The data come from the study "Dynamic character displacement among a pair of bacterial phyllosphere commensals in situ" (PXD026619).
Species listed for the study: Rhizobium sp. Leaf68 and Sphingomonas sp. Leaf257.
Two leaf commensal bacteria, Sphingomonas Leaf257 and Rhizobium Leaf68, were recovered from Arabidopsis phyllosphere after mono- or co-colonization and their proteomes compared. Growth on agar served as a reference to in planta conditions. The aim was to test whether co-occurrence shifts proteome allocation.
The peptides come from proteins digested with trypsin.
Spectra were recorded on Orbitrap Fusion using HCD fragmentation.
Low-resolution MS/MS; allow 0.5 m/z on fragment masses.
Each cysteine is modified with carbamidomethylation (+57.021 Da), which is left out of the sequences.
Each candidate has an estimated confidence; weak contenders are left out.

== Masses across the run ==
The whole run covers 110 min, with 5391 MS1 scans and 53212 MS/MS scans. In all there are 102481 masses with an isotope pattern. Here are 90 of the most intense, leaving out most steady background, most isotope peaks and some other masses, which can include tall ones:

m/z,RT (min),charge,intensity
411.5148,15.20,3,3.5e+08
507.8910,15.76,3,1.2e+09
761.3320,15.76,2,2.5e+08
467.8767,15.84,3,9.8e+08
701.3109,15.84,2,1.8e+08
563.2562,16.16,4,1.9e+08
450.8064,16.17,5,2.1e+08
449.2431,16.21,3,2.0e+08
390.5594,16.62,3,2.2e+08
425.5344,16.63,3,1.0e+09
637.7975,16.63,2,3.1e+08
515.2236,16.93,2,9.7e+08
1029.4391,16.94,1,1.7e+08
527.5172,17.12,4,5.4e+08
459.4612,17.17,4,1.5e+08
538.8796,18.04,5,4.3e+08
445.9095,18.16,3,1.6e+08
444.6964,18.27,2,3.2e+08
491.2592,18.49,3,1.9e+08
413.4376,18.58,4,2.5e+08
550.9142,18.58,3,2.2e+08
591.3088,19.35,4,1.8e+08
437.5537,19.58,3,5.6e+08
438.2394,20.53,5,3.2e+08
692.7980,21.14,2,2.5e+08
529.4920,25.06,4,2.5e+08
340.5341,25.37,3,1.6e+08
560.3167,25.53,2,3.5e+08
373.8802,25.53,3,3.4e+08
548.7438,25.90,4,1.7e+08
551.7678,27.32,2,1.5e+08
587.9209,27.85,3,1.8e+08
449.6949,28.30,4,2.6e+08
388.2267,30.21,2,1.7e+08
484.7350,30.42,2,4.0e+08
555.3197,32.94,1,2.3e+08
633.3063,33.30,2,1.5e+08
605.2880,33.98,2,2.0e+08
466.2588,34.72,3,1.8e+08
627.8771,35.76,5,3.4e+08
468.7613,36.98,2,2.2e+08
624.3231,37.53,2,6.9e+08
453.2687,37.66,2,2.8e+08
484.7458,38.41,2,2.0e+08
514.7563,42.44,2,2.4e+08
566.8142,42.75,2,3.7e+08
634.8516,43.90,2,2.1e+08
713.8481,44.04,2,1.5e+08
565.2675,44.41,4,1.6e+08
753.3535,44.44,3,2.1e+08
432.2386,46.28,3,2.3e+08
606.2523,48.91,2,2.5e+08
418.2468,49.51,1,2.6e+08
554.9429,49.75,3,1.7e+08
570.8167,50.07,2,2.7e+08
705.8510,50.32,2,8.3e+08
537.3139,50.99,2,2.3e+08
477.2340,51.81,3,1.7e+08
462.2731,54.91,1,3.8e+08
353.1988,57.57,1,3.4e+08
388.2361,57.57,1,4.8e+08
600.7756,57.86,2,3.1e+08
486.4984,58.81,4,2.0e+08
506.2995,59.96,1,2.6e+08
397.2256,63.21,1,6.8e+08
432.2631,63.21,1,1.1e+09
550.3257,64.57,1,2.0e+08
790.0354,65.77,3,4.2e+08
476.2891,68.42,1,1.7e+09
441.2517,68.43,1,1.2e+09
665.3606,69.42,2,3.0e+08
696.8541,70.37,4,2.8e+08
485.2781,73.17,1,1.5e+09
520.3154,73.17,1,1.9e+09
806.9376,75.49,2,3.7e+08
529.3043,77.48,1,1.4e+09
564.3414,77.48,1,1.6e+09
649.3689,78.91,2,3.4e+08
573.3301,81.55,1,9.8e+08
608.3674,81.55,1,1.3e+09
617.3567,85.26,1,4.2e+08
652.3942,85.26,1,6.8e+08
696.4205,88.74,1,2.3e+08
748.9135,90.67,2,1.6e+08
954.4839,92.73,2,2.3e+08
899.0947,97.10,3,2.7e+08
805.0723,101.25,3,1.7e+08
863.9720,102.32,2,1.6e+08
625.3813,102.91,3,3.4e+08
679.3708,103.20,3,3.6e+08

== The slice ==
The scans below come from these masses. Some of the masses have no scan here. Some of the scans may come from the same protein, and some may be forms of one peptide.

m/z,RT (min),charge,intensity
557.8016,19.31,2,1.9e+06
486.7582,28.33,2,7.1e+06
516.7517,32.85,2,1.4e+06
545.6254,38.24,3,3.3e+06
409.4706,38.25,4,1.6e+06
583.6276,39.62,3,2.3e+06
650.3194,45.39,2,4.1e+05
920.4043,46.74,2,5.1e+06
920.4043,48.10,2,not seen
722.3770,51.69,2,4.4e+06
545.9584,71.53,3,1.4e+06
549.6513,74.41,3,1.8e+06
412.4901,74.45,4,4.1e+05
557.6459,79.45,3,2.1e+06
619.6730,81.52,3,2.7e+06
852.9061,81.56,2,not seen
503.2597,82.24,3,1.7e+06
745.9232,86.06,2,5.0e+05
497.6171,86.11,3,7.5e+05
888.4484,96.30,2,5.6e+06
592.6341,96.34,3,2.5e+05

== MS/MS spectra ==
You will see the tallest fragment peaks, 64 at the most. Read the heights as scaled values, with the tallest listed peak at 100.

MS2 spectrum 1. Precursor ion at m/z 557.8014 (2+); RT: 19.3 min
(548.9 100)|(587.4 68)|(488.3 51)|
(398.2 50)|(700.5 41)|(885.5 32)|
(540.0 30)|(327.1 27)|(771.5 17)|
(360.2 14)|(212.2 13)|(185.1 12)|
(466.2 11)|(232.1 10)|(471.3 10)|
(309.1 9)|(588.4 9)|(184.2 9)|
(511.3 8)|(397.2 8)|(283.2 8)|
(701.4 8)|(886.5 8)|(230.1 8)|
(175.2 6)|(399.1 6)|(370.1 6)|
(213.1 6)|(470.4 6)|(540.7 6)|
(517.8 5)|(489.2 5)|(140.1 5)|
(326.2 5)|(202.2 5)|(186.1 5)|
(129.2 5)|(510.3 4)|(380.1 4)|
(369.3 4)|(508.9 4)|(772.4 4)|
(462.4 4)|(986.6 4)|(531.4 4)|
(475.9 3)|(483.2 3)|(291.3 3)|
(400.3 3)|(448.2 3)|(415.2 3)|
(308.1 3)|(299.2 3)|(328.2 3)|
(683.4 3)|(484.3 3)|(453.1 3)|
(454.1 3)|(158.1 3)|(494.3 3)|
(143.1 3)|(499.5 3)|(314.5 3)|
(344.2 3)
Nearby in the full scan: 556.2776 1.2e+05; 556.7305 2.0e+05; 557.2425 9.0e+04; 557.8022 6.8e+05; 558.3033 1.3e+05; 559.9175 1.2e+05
Peak assignments: y1 +R = 175.2; y2 +G = 232.1; y3 +Q = 360.2; y4 +Q = 488.3; y5 +V = 587.4; y6 +L = 700.5; y7 +A = 771.5; y8 +N = 885.5; y9 +T = 986.6; b2 +QT = 230.1; b3 +N = 344.2; b4 +A = 415.2; y1-NH3 = 158.1; y4-H2O = 470.4; y4-NH3 = 471.3; y6-NH3 = 683.4; b2-H2O = 212.2; b3-H2O = 326.2; b3-NH3 = 327.1; b4-H2O = 397.2; b4-NH3 = 398.2; b5-H2O = 510.3; b5-NH3 = 511.3; a2 = 202.2; p-H2O++ = 548.9; b4-NH3 M+1 = 399.1; y4 M+1 = 489.2; y5 M+1 = 588.4; y6 M+1 = 701.4; y7 M+1 = 772.4; y8 M+1 = 886.5
Sequence: QTNALVQQGR
Reliability: 99%
From: histidine kinase (N4G62_04060, A0ABU5LNB4, Sphingomonas sanguinis)

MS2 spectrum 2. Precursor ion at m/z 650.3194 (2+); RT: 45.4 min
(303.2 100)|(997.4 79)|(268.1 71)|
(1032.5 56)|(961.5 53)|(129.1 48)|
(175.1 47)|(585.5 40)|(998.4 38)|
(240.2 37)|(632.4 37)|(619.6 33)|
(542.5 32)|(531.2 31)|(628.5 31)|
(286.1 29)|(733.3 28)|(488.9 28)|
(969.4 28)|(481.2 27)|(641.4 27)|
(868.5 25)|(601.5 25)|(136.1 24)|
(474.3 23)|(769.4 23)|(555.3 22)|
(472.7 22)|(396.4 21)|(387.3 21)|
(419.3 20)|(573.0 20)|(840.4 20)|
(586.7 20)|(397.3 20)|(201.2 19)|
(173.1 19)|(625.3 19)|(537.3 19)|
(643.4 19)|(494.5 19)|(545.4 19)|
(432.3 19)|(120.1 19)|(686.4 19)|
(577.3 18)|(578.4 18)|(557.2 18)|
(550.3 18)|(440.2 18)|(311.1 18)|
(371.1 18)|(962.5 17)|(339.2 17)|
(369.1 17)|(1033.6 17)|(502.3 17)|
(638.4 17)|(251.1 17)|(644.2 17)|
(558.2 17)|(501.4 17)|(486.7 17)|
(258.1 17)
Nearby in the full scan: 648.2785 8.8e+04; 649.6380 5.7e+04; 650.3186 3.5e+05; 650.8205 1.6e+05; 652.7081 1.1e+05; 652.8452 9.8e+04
Peak assignments: y1 +R = 175.1; y2 +Q = 303.2; y3 +E = 432.3; y4 +V = 531.2; y6 +AM = 733.3; y8 +PM = 961.5; y8++ = 481.2; y9 +A = 1032.5; b2 +[Gln->pyro-Glu]-QR = 268.1; b3 +A = 339.2; b6 +PMA = 638.4; b7 +M = 769.4; b8 +V = 868.5; b9 +E = 997.4; y2-NH3 = 286.1; b2-NH3 = 251.1; b4-NH3 = 419.3; b5-NH3 = 550.3; a2 = 240.2; a3 = 311.1; a8 = 840.4; a9 = 969.4; p-H2O++ = 641.4; y8 M+1 = 962.5; b9 M+1 = 998.4; y9 M+1 = 1033.6
Sequence: [Gln->pyro-Glu]-QRAPMAMVEQR
Reliability: 99%
From: histidine kinase (N4G62_04060, A0ABU5LNB4, Sphingomonas sanguinis)

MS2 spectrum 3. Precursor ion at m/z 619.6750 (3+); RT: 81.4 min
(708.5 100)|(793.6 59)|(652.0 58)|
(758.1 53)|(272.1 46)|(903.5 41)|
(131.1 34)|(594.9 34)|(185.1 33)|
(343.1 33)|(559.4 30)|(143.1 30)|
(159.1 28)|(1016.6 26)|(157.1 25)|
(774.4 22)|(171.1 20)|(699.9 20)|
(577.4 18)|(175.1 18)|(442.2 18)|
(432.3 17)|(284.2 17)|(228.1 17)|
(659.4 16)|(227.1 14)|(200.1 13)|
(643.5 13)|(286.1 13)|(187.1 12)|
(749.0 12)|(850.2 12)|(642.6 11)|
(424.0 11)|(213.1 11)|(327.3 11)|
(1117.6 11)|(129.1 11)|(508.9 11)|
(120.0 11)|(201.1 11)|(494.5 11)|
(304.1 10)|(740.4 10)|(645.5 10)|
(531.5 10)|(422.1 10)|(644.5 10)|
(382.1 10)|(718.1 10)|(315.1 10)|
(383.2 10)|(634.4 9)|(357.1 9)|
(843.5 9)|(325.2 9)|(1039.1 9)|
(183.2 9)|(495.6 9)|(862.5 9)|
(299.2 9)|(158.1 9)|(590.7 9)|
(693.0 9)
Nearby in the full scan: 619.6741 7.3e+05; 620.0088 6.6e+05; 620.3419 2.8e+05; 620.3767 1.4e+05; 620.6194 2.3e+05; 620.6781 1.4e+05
Peak assignments: y1 +R = 175.1; y2 +E = 304.1; y3 +K = 432.3; y5 +QV = 659.4; y6 +D = 774.4; y7 +E = 903.5; y8 +L = 1016.6; y8++ = 508.9; y9 +T = 1117.6; y9++ = 559.4; y10++ +A = 594.9; y11++ +N = 652.0; y12++ +L = 708.5; y13++ +V = 758.1; y14++ +A = 793.6; y15++ +L = 850.2; b2 +SA = 159.1; b3 +L = 272.1; b4 +A = 343.1; b5 +V = 442.2; b8 +LNA = 740.4; y1-H2O = 157.1; y2-H2O = 286.1; b4-H2O = 325.2; a2 = 131.1
Sequence: SALAVLNATLEDQVKER
Reliability: 99%
From: histidine kinase (N4G62_04060, A0ABU5LNB4, Sphingomonas sanguinis)

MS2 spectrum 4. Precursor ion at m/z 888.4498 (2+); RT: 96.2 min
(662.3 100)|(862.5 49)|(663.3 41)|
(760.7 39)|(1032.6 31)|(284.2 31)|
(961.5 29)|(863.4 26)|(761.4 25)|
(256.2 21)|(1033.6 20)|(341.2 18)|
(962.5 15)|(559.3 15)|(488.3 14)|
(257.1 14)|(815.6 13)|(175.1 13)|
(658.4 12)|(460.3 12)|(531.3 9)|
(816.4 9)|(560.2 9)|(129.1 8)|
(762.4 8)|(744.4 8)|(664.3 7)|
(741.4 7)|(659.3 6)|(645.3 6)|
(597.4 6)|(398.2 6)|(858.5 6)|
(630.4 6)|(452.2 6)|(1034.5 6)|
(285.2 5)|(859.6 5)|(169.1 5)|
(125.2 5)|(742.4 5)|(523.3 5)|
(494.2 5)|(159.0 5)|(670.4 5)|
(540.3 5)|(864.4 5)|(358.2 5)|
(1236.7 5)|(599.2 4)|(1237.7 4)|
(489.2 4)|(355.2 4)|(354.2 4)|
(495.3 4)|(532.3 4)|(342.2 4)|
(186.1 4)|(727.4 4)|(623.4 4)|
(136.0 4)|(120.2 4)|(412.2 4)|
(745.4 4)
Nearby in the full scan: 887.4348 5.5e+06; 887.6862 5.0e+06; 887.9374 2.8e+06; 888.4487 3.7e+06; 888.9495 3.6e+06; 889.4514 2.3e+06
Peak assignments: y1 +R = 175.1; y4 +GFD = 494.2; y6 +PA = 662.3; y7 +V = 761.4; y8 +T = 862.5; y9 +V = 961.5; y10 +A = 1032.6; y12 +GF = 1236.7; y14++ +PW = 760.7; b2 +AG = 129.1; b3 +Q = 257.1; b4 +P = 354.2; b5 +W = 540.3; b6 +G = 597.4; y6-NH3 = 645.3; b5-NH3 = 523.3; b7-NH3 = 727.4; y15-H2O++ or b8 = 815.6; immonium F = 120.2; immonium W = 159.0; y6 M+1 = 663.3; y7 M+1 = 762.4; y8 M+1 = 863.4; y9 M+1 = 962.5; y10 M+1 = 1033.6
Sequence: AGQPWGFAVTVPAGFDR
Reliability: 99%
From: Lytic murein transglycosylase (N4G62_01730, A0ABU5LLX6, Sphingomonas sanguinis)

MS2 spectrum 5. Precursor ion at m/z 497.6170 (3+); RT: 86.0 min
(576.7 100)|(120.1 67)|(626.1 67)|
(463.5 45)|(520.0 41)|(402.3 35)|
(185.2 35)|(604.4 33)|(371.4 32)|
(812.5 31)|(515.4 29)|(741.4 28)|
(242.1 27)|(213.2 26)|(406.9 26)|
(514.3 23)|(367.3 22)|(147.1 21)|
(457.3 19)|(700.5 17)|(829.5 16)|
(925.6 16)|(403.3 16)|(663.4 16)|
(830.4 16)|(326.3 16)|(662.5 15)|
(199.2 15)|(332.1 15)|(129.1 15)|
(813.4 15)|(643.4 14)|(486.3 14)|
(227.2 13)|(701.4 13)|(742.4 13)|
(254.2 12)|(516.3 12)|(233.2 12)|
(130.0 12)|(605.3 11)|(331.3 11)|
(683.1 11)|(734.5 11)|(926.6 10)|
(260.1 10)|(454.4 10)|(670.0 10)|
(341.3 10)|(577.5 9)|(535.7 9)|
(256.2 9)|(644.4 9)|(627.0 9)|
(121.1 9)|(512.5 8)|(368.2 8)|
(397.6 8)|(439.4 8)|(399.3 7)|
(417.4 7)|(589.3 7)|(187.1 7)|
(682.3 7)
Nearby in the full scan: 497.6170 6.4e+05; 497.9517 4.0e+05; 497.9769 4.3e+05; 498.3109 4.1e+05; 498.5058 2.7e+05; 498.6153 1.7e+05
Peak assignments: y1 +K = 147.1; y2 +L = 260.1; y3 +A = 331.3; y4 +A = 402.3; y5 +I = 515.4; y6 +F = 662.5; b2 +RP = 254.2; b3 +L = 367.3; b4 +F = 514.3; b5 +E = 643.4; b6 +G = 700.5; b7 +E = 829.5; b6-H2O = 682.3; a4 = 486.3; a1 or y1-H2O = 129.1; immonium F = 120.1; y5 M+1 = 516.3
Sequence: RPLFEGEFIAALK
Reliability: 99%
From: Lytic murein transglycosylase (N4G62_01730, A0ABU5LLX6, Sphingomonas sanguinis)

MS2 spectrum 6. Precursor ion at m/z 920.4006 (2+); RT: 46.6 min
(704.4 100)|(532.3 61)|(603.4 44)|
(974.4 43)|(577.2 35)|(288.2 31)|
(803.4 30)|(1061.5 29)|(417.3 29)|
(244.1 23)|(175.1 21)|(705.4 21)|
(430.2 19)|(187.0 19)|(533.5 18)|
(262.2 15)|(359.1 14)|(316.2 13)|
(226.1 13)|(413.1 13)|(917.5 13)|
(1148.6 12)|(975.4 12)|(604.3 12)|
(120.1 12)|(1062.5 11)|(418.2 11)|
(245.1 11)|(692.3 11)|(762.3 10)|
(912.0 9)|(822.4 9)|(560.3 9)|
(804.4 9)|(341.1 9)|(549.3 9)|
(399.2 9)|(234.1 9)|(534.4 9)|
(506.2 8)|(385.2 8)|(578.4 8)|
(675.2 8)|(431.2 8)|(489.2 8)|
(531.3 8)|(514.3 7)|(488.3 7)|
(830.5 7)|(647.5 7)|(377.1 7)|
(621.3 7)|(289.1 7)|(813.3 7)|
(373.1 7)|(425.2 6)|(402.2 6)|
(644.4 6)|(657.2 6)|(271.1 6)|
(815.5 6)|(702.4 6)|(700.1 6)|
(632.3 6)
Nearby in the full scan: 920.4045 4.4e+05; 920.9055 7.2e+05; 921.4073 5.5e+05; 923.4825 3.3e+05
Peak assignments: y1 +R = 175.1; y3 +EL = 417.3; y4 +D = 532.3; y5 +A = 603.4; y6 +T = 704.4; y7 +V = 803.4; y8 +N = 917.5; y9 +G = 974.4; y10 +S = 1061.5; y10++ = 531.3; y11 +S = 1148.6; y12++ +D = 632.3; b2 +AD = 187.0; b3 +E = 316.2; b4 +N = 430.2; b5 +F = 577.2; b6 +D = 692.3; y2-NH3 = 271.1; y3-H2O = 399.2; y4-H2O = 514.3; b4-NH3 = 413.1; b5-NH3 = 560.3; b6-NH3 = 675.2; b7-NH3 = 762.3; a4 = 402.2; a5 = 549.3; y2 or a3 = 288.2; immonium F = 120.1; y3 M+1 = 418.2; b5 M+1 = 578.4; y5 M+1 = 604.3; y6 M+1 = 705.4; y7 M+1 = 804.4; y9 M+1 = 975.4; y10 M+1 = 1062.5
Sequence: ADENFDSSGNVTADELR
Reliability: 99%
From: DUF2312 domain-containing protein (N4G62_02870, A0ABU5LM09, Sphingomonas sanguinis)

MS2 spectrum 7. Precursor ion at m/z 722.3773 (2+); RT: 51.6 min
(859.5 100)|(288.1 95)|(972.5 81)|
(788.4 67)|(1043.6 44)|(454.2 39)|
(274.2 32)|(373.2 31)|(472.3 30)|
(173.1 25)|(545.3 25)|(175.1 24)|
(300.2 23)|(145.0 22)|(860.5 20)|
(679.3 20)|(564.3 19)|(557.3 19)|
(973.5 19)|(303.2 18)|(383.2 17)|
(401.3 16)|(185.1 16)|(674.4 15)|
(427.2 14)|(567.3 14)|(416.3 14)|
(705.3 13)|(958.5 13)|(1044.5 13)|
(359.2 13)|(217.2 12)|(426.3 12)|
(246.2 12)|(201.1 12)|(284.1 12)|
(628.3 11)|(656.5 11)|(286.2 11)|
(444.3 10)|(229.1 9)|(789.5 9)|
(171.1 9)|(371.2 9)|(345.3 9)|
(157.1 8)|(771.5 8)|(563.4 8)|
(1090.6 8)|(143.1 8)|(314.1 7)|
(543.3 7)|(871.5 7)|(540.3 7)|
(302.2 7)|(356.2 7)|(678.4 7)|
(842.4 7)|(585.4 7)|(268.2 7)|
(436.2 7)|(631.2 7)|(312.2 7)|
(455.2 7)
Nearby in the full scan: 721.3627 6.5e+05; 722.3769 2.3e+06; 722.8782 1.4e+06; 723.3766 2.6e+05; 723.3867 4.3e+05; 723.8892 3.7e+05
Peak assignments: y1 +R = 175.1; y2 +Q = 303.2; y3 +I = 416.3; y4 +E = 545.3; y5 +E = 674.4; y6 +N = 788.4; y7 +A = 859.5; y8 +L = 972.5; y9 +A = 1043.6; b2 +TA = 173.1; b3 +D = 288.1; b4 +L = 401.3; b5 +A = 472.3; b6 +L = 585.4; y1-H2O = 157.1; y2-NH3 = 286.2; y7-NH3 = 842.4; b4-H2O = 383.2; b5-H2O = 454.2; b6-H2O = 567.3; a2 = 145.0; a4 = 373.2; a5 = 444.3; a9 = 871.5; y6 M+1 = 789.5; y7 M+1 = 860.5; y8 M+1 = 973.5; y9 M+1 = 1044.5
Sequence: TADLALANEEIQR
Reliability: 99%
From: histidine kinase (N4G62_04060, A0ABU5LNB4, Sphingomonas sanguinis)

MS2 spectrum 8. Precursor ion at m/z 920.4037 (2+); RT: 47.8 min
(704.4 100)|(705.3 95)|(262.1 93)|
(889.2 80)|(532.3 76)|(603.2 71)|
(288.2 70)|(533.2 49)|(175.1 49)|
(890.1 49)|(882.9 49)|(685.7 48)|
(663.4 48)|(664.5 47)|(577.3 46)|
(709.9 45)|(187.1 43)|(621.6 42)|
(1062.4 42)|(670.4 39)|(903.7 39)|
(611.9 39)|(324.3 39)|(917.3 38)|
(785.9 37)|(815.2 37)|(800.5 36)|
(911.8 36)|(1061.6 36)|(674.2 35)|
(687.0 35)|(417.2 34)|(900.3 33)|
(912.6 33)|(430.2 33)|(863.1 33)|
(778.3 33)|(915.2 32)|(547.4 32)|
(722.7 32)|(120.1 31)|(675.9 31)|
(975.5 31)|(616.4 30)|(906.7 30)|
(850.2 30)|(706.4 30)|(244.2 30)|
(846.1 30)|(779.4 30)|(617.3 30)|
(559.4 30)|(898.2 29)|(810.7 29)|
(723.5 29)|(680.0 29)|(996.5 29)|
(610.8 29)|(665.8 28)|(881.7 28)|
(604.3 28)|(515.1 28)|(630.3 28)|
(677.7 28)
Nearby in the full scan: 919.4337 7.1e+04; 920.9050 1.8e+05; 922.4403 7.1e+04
Same precursor as scan 6. The peaks in common include that scan's b5, y1, y3, y4, y5, y6, y8 and y10.
Peak assignments: y1 +R = 175.1; y2 +L = 288.2; y3 +E = 417.2; y4 +D = 532.3; y5 +A = 603.2; y6 +T = 704.4; y8 +NV = 917.3; y10 +SG = 1061.6; b2 +AD = 187.1; b4 +EN = 430.2; b5 +F = 577.3; p-H2O++ = 911.8; immonium F = 120.1; y5 M+1 = 604.3
Sequence: ADENFDSSGNVTADELR
Reliability: 99%
From: DUF2312 domain-containing protein (N4G62_02870, A0ABU5LM09, Sphingomonas sanguinis)

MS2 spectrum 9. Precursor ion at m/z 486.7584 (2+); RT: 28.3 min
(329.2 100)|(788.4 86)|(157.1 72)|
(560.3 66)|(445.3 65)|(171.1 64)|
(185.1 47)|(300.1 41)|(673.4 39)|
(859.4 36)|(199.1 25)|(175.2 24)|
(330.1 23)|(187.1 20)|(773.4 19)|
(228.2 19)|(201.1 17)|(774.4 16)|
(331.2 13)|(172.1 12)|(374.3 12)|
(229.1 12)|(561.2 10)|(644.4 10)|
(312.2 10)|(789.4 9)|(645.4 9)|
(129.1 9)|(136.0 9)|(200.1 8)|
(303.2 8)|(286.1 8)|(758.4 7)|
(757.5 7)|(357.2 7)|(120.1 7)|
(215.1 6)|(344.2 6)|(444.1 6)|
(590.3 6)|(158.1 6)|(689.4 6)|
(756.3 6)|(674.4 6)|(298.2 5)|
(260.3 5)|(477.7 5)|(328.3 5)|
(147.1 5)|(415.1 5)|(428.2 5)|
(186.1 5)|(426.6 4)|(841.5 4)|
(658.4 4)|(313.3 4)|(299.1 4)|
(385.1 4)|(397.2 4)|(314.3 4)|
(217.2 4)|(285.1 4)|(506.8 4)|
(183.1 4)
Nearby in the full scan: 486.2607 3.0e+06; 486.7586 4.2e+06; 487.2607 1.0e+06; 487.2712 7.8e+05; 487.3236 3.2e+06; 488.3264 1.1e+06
Peak assignments: y1 +R = 175.2; y2 +Q = 303.2; y3 +A = 374.3; y4 +A = 445.3; y5 +D = 560.3; y6 +L = 673.4; y7 +D = 788.4; y8 +A = 859.4; b2 +LA = 185.1; b3 +D = 300.1; y2-H2O = 285.1; y2-NH3 = 286.1; y3-NH3 = 357.2; y4-NH3 = 428.2; y8-H2O = 841.5; a2 = 157.1; y5 M+1 = 561.2; y6 M+1 = 674.4; y7 M+1 = 789.4
Sequence: LADLDAAQR
Reliability: 99%
From: histidine kinase (N4G62_04060, A0ABU5LNB4, Sphingomonas sanguinis)

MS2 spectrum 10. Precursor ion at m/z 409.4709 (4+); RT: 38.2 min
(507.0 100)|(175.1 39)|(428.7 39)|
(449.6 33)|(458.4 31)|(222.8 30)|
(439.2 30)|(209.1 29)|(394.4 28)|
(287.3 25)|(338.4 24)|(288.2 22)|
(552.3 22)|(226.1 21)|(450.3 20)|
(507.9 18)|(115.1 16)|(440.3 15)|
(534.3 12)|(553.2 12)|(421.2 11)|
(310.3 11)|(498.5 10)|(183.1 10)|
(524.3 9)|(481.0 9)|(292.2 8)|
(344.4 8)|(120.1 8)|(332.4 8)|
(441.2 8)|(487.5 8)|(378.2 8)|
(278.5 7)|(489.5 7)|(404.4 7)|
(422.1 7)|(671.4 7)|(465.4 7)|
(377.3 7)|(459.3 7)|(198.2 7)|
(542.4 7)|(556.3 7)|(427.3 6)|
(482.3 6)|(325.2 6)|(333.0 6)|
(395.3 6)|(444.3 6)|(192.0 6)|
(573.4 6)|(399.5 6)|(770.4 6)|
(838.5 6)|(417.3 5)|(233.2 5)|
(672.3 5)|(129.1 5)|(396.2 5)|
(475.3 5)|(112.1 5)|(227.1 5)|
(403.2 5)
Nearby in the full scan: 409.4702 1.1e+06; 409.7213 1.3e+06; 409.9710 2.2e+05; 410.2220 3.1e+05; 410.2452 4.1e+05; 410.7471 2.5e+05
Peak assignments: y1 +R = 175.1; y3 +LR = 444.3; y3++ = 222.8; y4 +E = 573.4; y4++ = 287.3; y6++ +VD = 394.4; y7++ +Q = 458.4; y8++ +P = 507.0; y8+++ = 338.4; y9++ +A = 542.4; b2 +AH = 209.1; b3 +T = 310.3; b4 +E = 439.2; b5 +L = 552.3; y3-NH3 = 427.3; y4-NH3 = 556.3; y5-NH3 = 671.4; y6-NH3 = 770.4; b3-H2O = 292.2; b4-H2O = 421.2; b5-H2O = 534.3; a5 = 524.3
Sequence: AHTELAPQVDELRR
Reliability: 99%
From: histidine kinase (N4G62_04060, A0ABU5LNB4, Sphingomonas sanguinis)

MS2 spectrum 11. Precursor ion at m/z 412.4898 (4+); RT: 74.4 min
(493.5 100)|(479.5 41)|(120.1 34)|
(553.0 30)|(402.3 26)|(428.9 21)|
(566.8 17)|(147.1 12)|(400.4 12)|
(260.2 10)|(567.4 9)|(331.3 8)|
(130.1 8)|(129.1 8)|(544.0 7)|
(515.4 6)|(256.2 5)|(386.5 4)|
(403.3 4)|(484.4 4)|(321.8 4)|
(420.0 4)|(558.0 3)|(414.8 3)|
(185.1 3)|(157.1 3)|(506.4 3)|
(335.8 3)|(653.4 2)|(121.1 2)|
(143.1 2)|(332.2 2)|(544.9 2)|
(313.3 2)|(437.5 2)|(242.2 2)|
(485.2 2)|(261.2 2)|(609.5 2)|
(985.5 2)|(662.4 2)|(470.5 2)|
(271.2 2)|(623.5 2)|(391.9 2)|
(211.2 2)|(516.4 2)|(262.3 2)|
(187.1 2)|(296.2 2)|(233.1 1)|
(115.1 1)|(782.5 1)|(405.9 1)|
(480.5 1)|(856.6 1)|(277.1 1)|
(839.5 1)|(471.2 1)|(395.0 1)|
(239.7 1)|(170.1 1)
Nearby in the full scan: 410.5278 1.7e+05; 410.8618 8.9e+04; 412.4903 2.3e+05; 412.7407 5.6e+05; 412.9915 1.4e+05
Compared with scan 5, this peptide measures about 156.10 Da heavier. The peaks in common include that scan's y1, y2, y3, y4 and y5. Moved by the same mass: that scan's b7 to 985.5 (b8 here).
Peak assignments: y1 +K = 147.1; y2 +L = 260.2; y3 +A = 331.3; y4 +A = 402.3; y5 +I = 515.4; b5++ = 335.8; b6++ +E = 400.4; b7++ +G = 428.9; b8 +E = 985.5; b8++ = 493.5; b9++ +F = 566.8; y1-NH3 = 130.1; y2-H2O = 242.2; b4-NH3 = 506.4; b5-NH3 = 653.4; b8-H2O++ = 484.4; b9-H2O++ = 558.0; immonium F = 120.1; y4 M+1 = 403.3; y5 M+1 = 516.4
Sequence: RRPLFEGEFIAALK
Reliability: 99%
From: Lytic murein transglycosylase (N4G62_01730, A0ABU5LLX6, Sphingomonas sanguinis)

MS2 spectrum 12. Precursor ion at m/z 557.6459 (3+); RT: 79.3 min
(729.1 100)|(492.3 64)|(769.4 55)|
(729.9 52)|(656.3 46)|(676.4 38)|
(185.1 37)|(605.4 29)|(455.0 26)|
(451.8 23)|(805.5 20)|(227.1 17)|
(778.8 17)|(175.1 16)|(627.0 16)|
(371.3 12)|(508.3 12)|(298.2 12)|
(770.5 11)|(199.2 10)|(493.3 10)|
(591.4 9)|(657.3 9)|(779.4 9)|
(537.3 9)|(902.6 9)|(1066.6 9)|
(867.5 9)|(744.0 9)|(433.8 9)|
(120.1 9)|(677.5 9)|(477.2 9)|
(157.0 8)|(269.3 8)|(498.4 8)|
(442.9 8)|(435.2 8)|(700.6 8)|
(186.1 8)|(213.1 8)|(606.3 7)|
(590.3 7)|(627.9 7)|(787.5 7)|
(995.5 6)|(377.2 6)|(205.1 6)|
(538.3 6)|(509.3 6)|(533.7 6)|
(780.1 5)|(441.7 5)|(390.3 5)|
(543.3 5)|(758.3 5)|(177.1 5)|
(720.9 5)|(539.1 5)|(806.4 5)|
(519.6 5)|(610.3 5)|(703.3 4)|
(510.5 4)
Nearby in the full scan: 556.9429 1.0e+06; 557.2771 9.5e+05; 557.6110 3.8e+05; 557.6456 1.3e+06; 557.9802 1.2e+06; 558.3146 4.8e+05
Peak assignments: y1 +R = 175.1; y3 +FI = 435.2; y4 +G = 492.3; y5 +I = 605.4; y6 +A = 676.4; y7 +E = 805.5; y8 +P = 902.6; y8++ = 451.8; y9++ +L = 508.3; y13++ = 744.0; y14++ +A = 779.4; b2 +LA = 185.1; b6 = 656.3; b7 +L = 769.4; b8++ +P = 433.8; b9 +E = 995.5; b9++ = 498.4; b10 +A = 1066.6; b10++ = 533.7; b11++ +I = 590.3; y7-H2O = 787.5; y8-H2O++ = 442.9; a2 or y1-H2O = 157.0; immonium F = 120.1; y4 M+1 = 493.3; y5 M+1 = 606.3; b6 M+1 = 657.3; y6 M+1 = 677.5; b7 M+1 = 770.5; y7 M+1 = 806.4
Sequence: LAAREDLPEAIGFIR
Reliability: 99%
From: histidine kinase (N4G62_04060, A0ABU5LNB4, Sphingomonas sanguinis)

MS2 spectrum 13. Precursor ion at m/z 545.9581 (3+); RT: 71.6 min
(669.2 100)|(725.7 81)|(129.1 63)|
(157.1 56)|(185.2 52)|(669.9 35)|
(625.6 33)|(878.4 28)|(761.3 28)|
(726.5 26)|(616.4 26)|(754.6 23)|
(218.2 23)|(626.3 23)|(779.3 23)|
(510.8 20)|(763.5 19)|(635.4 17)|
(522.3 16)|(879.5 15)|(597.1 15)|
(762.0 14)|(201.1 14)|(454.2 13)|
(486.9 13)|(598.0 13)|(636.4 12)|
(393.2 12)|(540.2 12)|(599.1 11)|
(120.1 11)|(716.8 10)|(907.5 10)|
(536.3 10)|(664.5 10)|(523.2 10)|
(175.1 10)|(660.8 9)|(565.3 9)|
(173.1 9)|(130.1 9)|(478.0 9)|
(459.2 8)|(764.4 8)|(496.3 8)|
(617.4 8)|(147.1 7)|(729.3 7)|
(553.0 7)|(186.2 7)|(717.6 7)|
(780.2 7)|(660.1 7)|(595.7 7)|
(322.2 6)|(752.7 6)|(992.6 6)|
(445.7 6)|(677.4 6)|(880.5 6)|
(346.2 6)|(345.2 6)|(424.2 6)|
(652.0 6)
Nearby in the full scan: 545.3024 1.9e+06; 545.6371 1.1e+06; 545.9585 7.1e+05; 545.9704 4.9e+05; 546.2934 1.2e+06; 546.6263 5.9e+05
Peak assignments: y1 +K = 147.1; y2 +A = 218.2; y5 +FAE = 565.3; y6 +V = 664.5; y7 +D = 779.3; y8 +K = 907.5; y8++ = 454.2; y9++ +I = 510.8; y11++ +DD = 625.6; y12++ +S = 669.2; y13++ +I = 725.7; y14++ +G = 754.6; b6 = 616.4; b7 +I = 729.3; b9++ +KD = 486.9; b10++ +V = 536.3; y1-H2O = 129.1; b9-H2O++ = 478.0; p-H2O+++ = 540.2; immonium F = 120.1; b6 M+1 = 617.4; y7 M+1 = 780.2
Sequence: KGISDDIKDVFAEAK
Reliability: 99%
From: DUF2312 domain-containing protein (N4G62_02870, A0ABU5LM09, Sphingomonas sanguinis)

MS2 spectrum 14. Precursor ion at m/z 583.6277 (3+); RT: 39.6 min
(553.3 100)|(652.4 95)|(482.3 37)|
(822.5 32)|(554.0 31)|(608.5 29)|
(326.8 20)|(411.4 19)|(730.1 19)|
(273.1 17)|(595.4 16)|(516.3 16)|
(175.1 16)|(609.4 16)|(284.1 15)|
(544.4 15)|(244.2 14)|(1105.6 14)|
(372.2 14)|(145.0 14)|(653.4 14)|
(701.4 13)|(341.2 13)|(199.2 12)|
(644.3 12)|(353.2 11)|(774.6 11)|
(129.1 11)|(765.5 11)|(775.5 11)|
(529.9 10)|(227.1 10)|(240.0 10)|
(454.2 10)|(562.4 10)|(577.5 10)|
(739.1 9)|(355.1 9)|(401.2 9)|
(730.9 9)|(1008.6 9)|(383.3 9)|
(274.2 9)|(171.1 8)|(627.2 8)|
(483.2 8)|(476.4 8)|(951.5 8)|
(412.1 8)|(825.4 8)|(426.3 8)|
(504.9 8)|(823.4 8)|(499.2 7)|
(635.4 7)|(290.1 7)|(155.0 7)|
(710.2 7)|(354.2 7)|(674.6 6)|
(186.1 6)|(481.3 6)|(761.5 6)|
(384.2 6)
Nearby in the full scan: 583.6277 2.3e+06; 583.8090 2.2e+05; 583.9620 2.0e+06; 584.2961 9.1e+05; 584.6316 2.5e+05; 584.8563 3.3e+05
Peak assignments: y1 +R = 175.1; y2 +V = 274.2; y3 +H = 411.4; y4 +A = 482.3; y5 +L = 595.4; y6 +G = 652.4; y6++ = 326.8; y7 +I = 765.5; y8 +G = 822.5; y9 +E = 951.5; y9++ = 476.4; y10 +G = 1008.6; y10++ = 504.9; y11 +P = 1105.6; y11++ = 553.3; y14++ +QDQ = 739.1; b2 +SG = 145.0; b3 +Q = 273.1; b4 +Q = 401.2; b5 +D = 516.3; b6 +Q = 644.3; y6-NH3 = 635.4; y11-H2O++ = 544.4; y12-H2O++ = 608.5; b5-NH3 = 499.2; b6-NH3 = 627.2; y7++ or b4-H2O = 383.3; y4 M+1 = 483.2; y6 M+1 = 653.4; y8 M+1 = 823.4
Sequence: SGQQDQPGEGIGLAHVR
Reliability: 99%
From: histidine kinase (N4G62_04060, A0ABU5LNB4, Sphingomonas sanguinis)

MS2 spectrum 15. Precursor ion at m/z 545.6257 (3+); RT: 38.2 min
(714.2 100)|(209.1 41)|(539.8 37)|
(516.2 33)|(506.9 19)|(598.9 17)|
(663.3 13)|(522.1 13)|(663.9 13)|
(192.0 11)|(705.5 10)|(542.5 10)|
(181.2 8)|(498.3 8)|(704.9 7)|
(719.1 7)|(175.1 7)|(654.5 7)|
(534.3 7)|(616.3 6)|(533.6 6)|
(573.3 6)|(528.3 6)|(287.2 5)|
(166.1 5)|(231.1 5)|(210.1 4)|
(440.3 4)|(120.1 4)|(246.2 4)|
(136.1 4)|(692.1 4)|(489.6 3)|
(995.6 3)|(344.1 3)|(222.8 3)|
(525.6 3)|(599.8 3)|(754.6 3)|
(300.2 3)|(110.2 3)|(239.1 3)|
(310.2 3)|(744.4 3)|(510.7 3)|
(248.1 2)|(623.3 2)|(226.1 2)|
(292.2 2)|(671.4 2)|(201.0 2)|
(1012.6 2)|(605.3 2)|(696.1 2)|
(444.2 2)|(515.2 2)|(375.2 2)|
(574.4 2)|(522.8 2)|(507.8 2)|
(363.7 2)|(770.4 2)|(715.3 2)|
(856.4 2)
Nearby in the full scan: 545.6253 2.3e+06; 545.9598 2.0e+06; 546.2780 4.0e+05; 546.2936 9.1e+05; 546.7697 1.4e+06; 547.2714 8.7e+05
The same neutral mass as scan 10, at another charge and at about the same time. The peaks in common include scan 10's b2, b3, y1, y3, y4, y8++ and y9++.
Peak assignments: y1 +R = 175.1; y3 +LR = 444.2; y4 +E = 573.3; y8 = 1012.6; y8++ = 506.9; y9++ +A = 542.5; y10++ +L = 598.9; y11++ +E = 663.3; y12++ +T = 714.2; y13+++ +H = 522.1; b2 +AH = 209.1; b3 +T = 310.2; b6 +ELA = 623.3; y5-NH3 = 671.4; y13-H2O+++ = 516.2; b3-H2O = 292.2; a2 = 181.2; b2-NH3 or y4+++ = 192.0; p-H2O+++ = 539.8; immonium H = 110.2; y4 M+1 = 574.4
Sequence: AHTELAPQVDELRR
Reliability: 99%
From: histidine kinase (N4G62_04060, A0ABU5LNB4, Sphingomonas sanguinis)

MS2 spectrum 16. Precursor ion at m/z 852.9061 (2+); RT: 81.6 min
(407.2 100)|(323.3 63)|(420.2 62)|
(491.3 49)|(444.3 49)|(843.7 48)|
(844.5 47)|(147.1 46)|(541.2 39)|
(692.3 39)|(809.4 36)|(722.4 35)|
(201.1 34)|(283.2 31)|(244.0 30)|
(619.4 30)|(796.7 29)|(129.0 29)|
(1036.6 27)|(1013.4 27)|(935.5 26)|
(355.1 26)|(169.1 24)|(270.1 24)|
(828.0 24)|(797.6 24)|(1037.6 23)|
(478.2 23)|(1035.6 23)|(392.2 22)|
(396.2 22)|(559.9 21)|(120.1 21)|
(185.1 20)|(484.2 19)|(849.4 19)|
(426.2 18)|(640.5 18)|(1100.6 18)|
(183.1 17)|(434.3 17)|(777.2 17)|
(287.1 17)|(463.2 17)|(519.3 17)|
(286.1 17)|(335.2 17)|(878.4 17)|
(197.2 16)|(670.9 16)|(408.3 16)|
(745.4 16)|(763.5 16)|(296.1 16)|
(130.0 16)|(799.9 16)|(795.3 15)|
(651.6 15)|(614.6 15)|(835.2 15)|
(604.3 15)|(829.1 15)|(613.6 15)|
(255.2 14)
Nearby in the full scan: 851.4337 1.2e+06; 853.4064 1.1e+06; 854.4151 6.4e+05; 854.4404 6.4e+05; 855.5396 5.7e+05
Peak assignments: y1 +K = 147.1; y3 +PY = 407.2; y4 +A = 478.2; y6 +PF = 722.4; y7 +S = 809.4; y9 +GF = 1013.4; y10 +S = 1100.6; b4 = 323.3; b5 +P = 420.2; b6 +A = 491.3; b8 +NS = 692.3; y1-H2O = 129.0; b10-H2O = 878.4; a5 = 392.2; a6 = 463.2; p-H2O++ = 843.7; immonium F = 120.1; y3 M+1 = 408.3
Sequence: [Gln->pyro-Glu]-QPGGPANSGFSPFAPYK
Reliability: 99%
From: Lytic murein transglycosylase (N4G62_01730, A0ABU5LLX6, Sphingomonas sanguinis)

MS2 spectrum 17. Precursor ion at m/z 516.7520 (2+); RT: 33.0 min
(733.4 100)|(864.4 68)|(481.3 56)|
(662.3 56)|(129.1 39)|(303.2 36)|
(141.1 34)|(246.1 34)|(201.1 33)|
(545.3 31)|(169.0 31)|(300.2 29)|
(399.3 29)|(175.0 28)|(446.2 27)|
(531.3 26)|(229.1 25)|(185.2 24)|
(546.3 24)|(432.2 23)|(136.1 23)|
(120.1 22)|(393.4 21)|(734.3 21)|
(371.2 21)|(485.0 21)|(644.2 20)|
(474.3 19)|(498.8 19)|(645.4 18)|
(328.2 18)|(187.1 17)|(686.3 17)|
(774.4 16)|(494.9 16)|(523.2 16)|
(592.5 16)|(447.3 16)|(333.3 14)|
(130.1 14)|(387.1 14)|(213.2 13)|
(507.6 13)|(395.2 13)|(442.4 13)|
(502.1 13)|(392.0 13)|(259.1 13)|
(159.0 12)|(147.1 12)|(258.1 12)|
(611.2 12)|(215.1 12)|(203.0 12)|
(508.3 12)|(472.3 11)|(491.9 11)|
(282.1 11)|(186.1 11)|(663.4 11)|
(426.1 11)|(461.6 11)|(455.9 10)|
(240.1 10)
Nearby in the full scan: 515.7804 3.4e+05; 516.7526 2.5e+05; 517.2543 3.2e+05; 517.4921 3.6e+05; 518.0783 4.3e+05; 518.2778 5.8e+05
Relative to scan 2, this peptide measures about 267.13 Da lighter. Recurring here: scan 2's y1, y2, y3, y4, y6 and y8++. Shifted by that mass: scan 2's b6 to 371.2 (b4 here).
Peak assignments: y1 +R = 175.0; y2 +Q = 303.2; y3 +E = 432.2; y4 +V = 531.3; y5 +M = 662.3; y6 +A = 733.4; y7 +M = 864.4; y8++ +P = 481.3; b2 +AP = 169.0; b3 +M = 300.2; b4 +A = 371.2; b3-H2O = 282.1; a2 = 141.1; y5 M+1 = 663.4; y6 M+1 = 734.3
Sequence: APMAMVEQR
Reliability: 99%
From: histidine kinase (N4G62_04060, A0ABU5LNB4, Sphingomonas sanguinis)

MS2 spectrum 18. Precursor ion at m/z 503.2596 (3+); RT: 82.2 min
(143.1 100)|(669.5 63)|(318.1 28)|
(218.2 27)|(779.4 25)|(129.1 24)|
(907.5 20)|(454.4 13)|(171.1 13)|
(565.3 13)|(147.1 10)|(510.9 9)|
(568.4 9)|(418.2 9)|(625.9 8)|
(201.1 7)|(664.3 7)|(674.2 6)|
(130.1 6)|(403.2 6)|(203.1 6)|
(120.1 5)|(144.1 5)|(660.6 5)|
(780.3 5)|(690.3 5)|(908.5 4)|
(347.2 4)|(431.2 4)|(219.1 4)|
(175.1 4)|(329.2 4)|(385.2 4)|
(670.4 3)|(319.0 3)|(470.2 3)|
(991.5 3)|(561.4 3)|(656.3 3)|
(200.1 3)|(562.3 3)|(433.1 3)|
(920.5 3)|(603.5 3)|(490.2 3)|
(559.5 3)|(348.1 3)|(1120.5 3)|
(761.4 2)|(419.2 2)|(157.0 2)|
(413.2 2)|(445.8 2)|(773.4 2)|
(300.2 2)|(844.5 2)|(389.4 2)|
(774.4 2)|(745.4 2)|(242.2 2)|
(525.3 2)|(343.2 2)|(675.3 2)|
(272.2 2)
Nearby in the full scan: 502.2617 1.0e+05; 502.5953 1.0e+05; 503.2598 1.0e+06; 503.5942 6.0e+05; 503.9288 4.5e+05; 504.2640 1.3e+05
Compared with scan 13, this peptide measures about 128.10 Da lighter. Recurring here: scan 13's y5, y6, y7, y8, y8++, y9++, y11++ and y12++.
Peak assignments: y1 +K = 147.1; y2 +A = 218.2; y3 +E = 347.2; y4 +A = 418.2; y5 +F = 565.3; y6 +V = 664.3; y7 +D = 779.4; y8 +K = 907.5; y8++ = 454.4; y9++ +I = 510.9; y10++ +D = 568.4; y11++ +D = 625.9; y12++ +S = 669.5; b2 +GI = 171.1; b8 = 844.5; y1-H2O = 129.1; y2-H2O = 200.1; y2-NH3 = 201.1; y3-H2O = 329.2; b5-H2O = 470.2; a2 = 143.1; immonium F = 120.1; y4 M+1 = 419.2; y7 M+1 = 780.3; y8 M+1 = 908.5
Sequence: GISDDIKDVFAEAK
Reliability: 99%
From: DUF2312 domain-containing protein (N4G62_02870, A0ABU5LM09, Sphingomonas sanguinis)

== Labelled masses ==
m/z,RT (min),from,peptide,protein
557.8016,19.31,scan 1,QTNALVQQGR,histidine kinase (A0ABU5LNB4)
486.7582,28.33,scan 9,LADLDAAQR,histidine kinase (A0ABU5LNB4)
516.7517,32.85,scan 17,APMAMVEQR,histidine kinase (A0ABU5LNB4)
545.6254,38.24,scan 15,AHTELAPQVDELRR,histidine kinase (A0ABU5LNB4)
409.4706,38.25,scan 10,AHTELAPQVDELRR,histidine kinase (A0ABU5LNB4)
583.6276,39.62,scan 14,SGQQDQPGEGIGLAHVR,histidine kinase (A0ABU5LNB4)
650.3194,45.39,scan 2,[Gln->pyro-Glu]-QRAPMAMVEQR,histidine kinase (A0ABU5LNB4)
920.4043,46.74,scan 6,ADENFDSSGNVTADELR,DUF2312 domain-containing protein (A0ABU5LM09)
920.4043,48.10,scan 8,ADENFDSSGNVTADELR,DUF2312 domain-containing protein (A0ABU5LM09)
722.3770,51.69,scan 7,TADLALANEEIQR,histidine kinase (A0ABU5LNB4)
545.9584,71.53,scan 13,KGISDDIKDVFAEAK,DUF2312 domain-containing protein (A0ABU5LM09)
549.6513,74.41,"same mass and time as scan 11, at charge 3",RRPLFEGEFIAALK,Lytic murein transglycosylase (A0ABU5LLX6)
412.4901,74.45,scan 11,RRPLFEGEFIAALK,Lytic murein transglycosylase (A0ABU5LLX6)
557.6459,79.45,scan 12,LAAREDLPEAIGFIR,histidine kinase (A0ABU5LNB4)
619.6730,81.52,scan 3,SALAVLNATLEDQVKER,histidine kinase (A0ABU5LNB4)
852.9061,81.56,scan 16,[Gln->pyro-Glu]-QPGGPANSGFSPFAPYK,Lytic murein transglycosylase (A0ABU5LLX6)
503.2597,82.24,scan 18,GISDDIKDVFAEAK,DUF2312 domain-containing protein (A0ABU5LM09)
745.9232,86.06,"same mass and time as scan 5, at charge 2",RPLFEGEFIAALK,Lytic murein transglycosylase (A0ABU5LLX6)
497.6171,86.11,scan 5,RPLFEGEFIAALK,Lytic murein transglycosylase (A0ABU5LLX6)
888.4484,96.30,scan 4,AGQPWGFAVTVPAGFDR,Lytic murein transglycosylase (A0ABU5LLX6)
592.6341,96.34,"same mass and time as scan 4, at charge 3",AGQPWGFAVTVPAGFDR,Lytic murein transglycosylase (A0ABU5LLX6)

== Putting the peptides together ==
- Scans 1, 2, 3, 7, 9, 10, 12, 14, 15 and 17: 9 peptides of histidine kinase (N4G62_04060, A0ABU5LNB4, Sphingomonas sanguinis). These scans cover residues 92-105, 113-142, 225-254, 305-319 and 448-464 of its 499 residues.
- Scans 4, 5, 11 and 16: 4 peptides of Lytic murein transglycosylase (N4G62_01730, A0ABU5LLX6, Sphingomonas sanguinis). These scans cover residues 76-92, 161-174 and 240-256 of its 347 residues.
- Scans 6, 8, 13 and 18: 3 peptides of DUF2312 domain-containing protein (N4G62_02870, A0ABU5LM09, Sphingomonas sanguinis). These scans cover residues 2-18 and 32-46 of its 86 residues.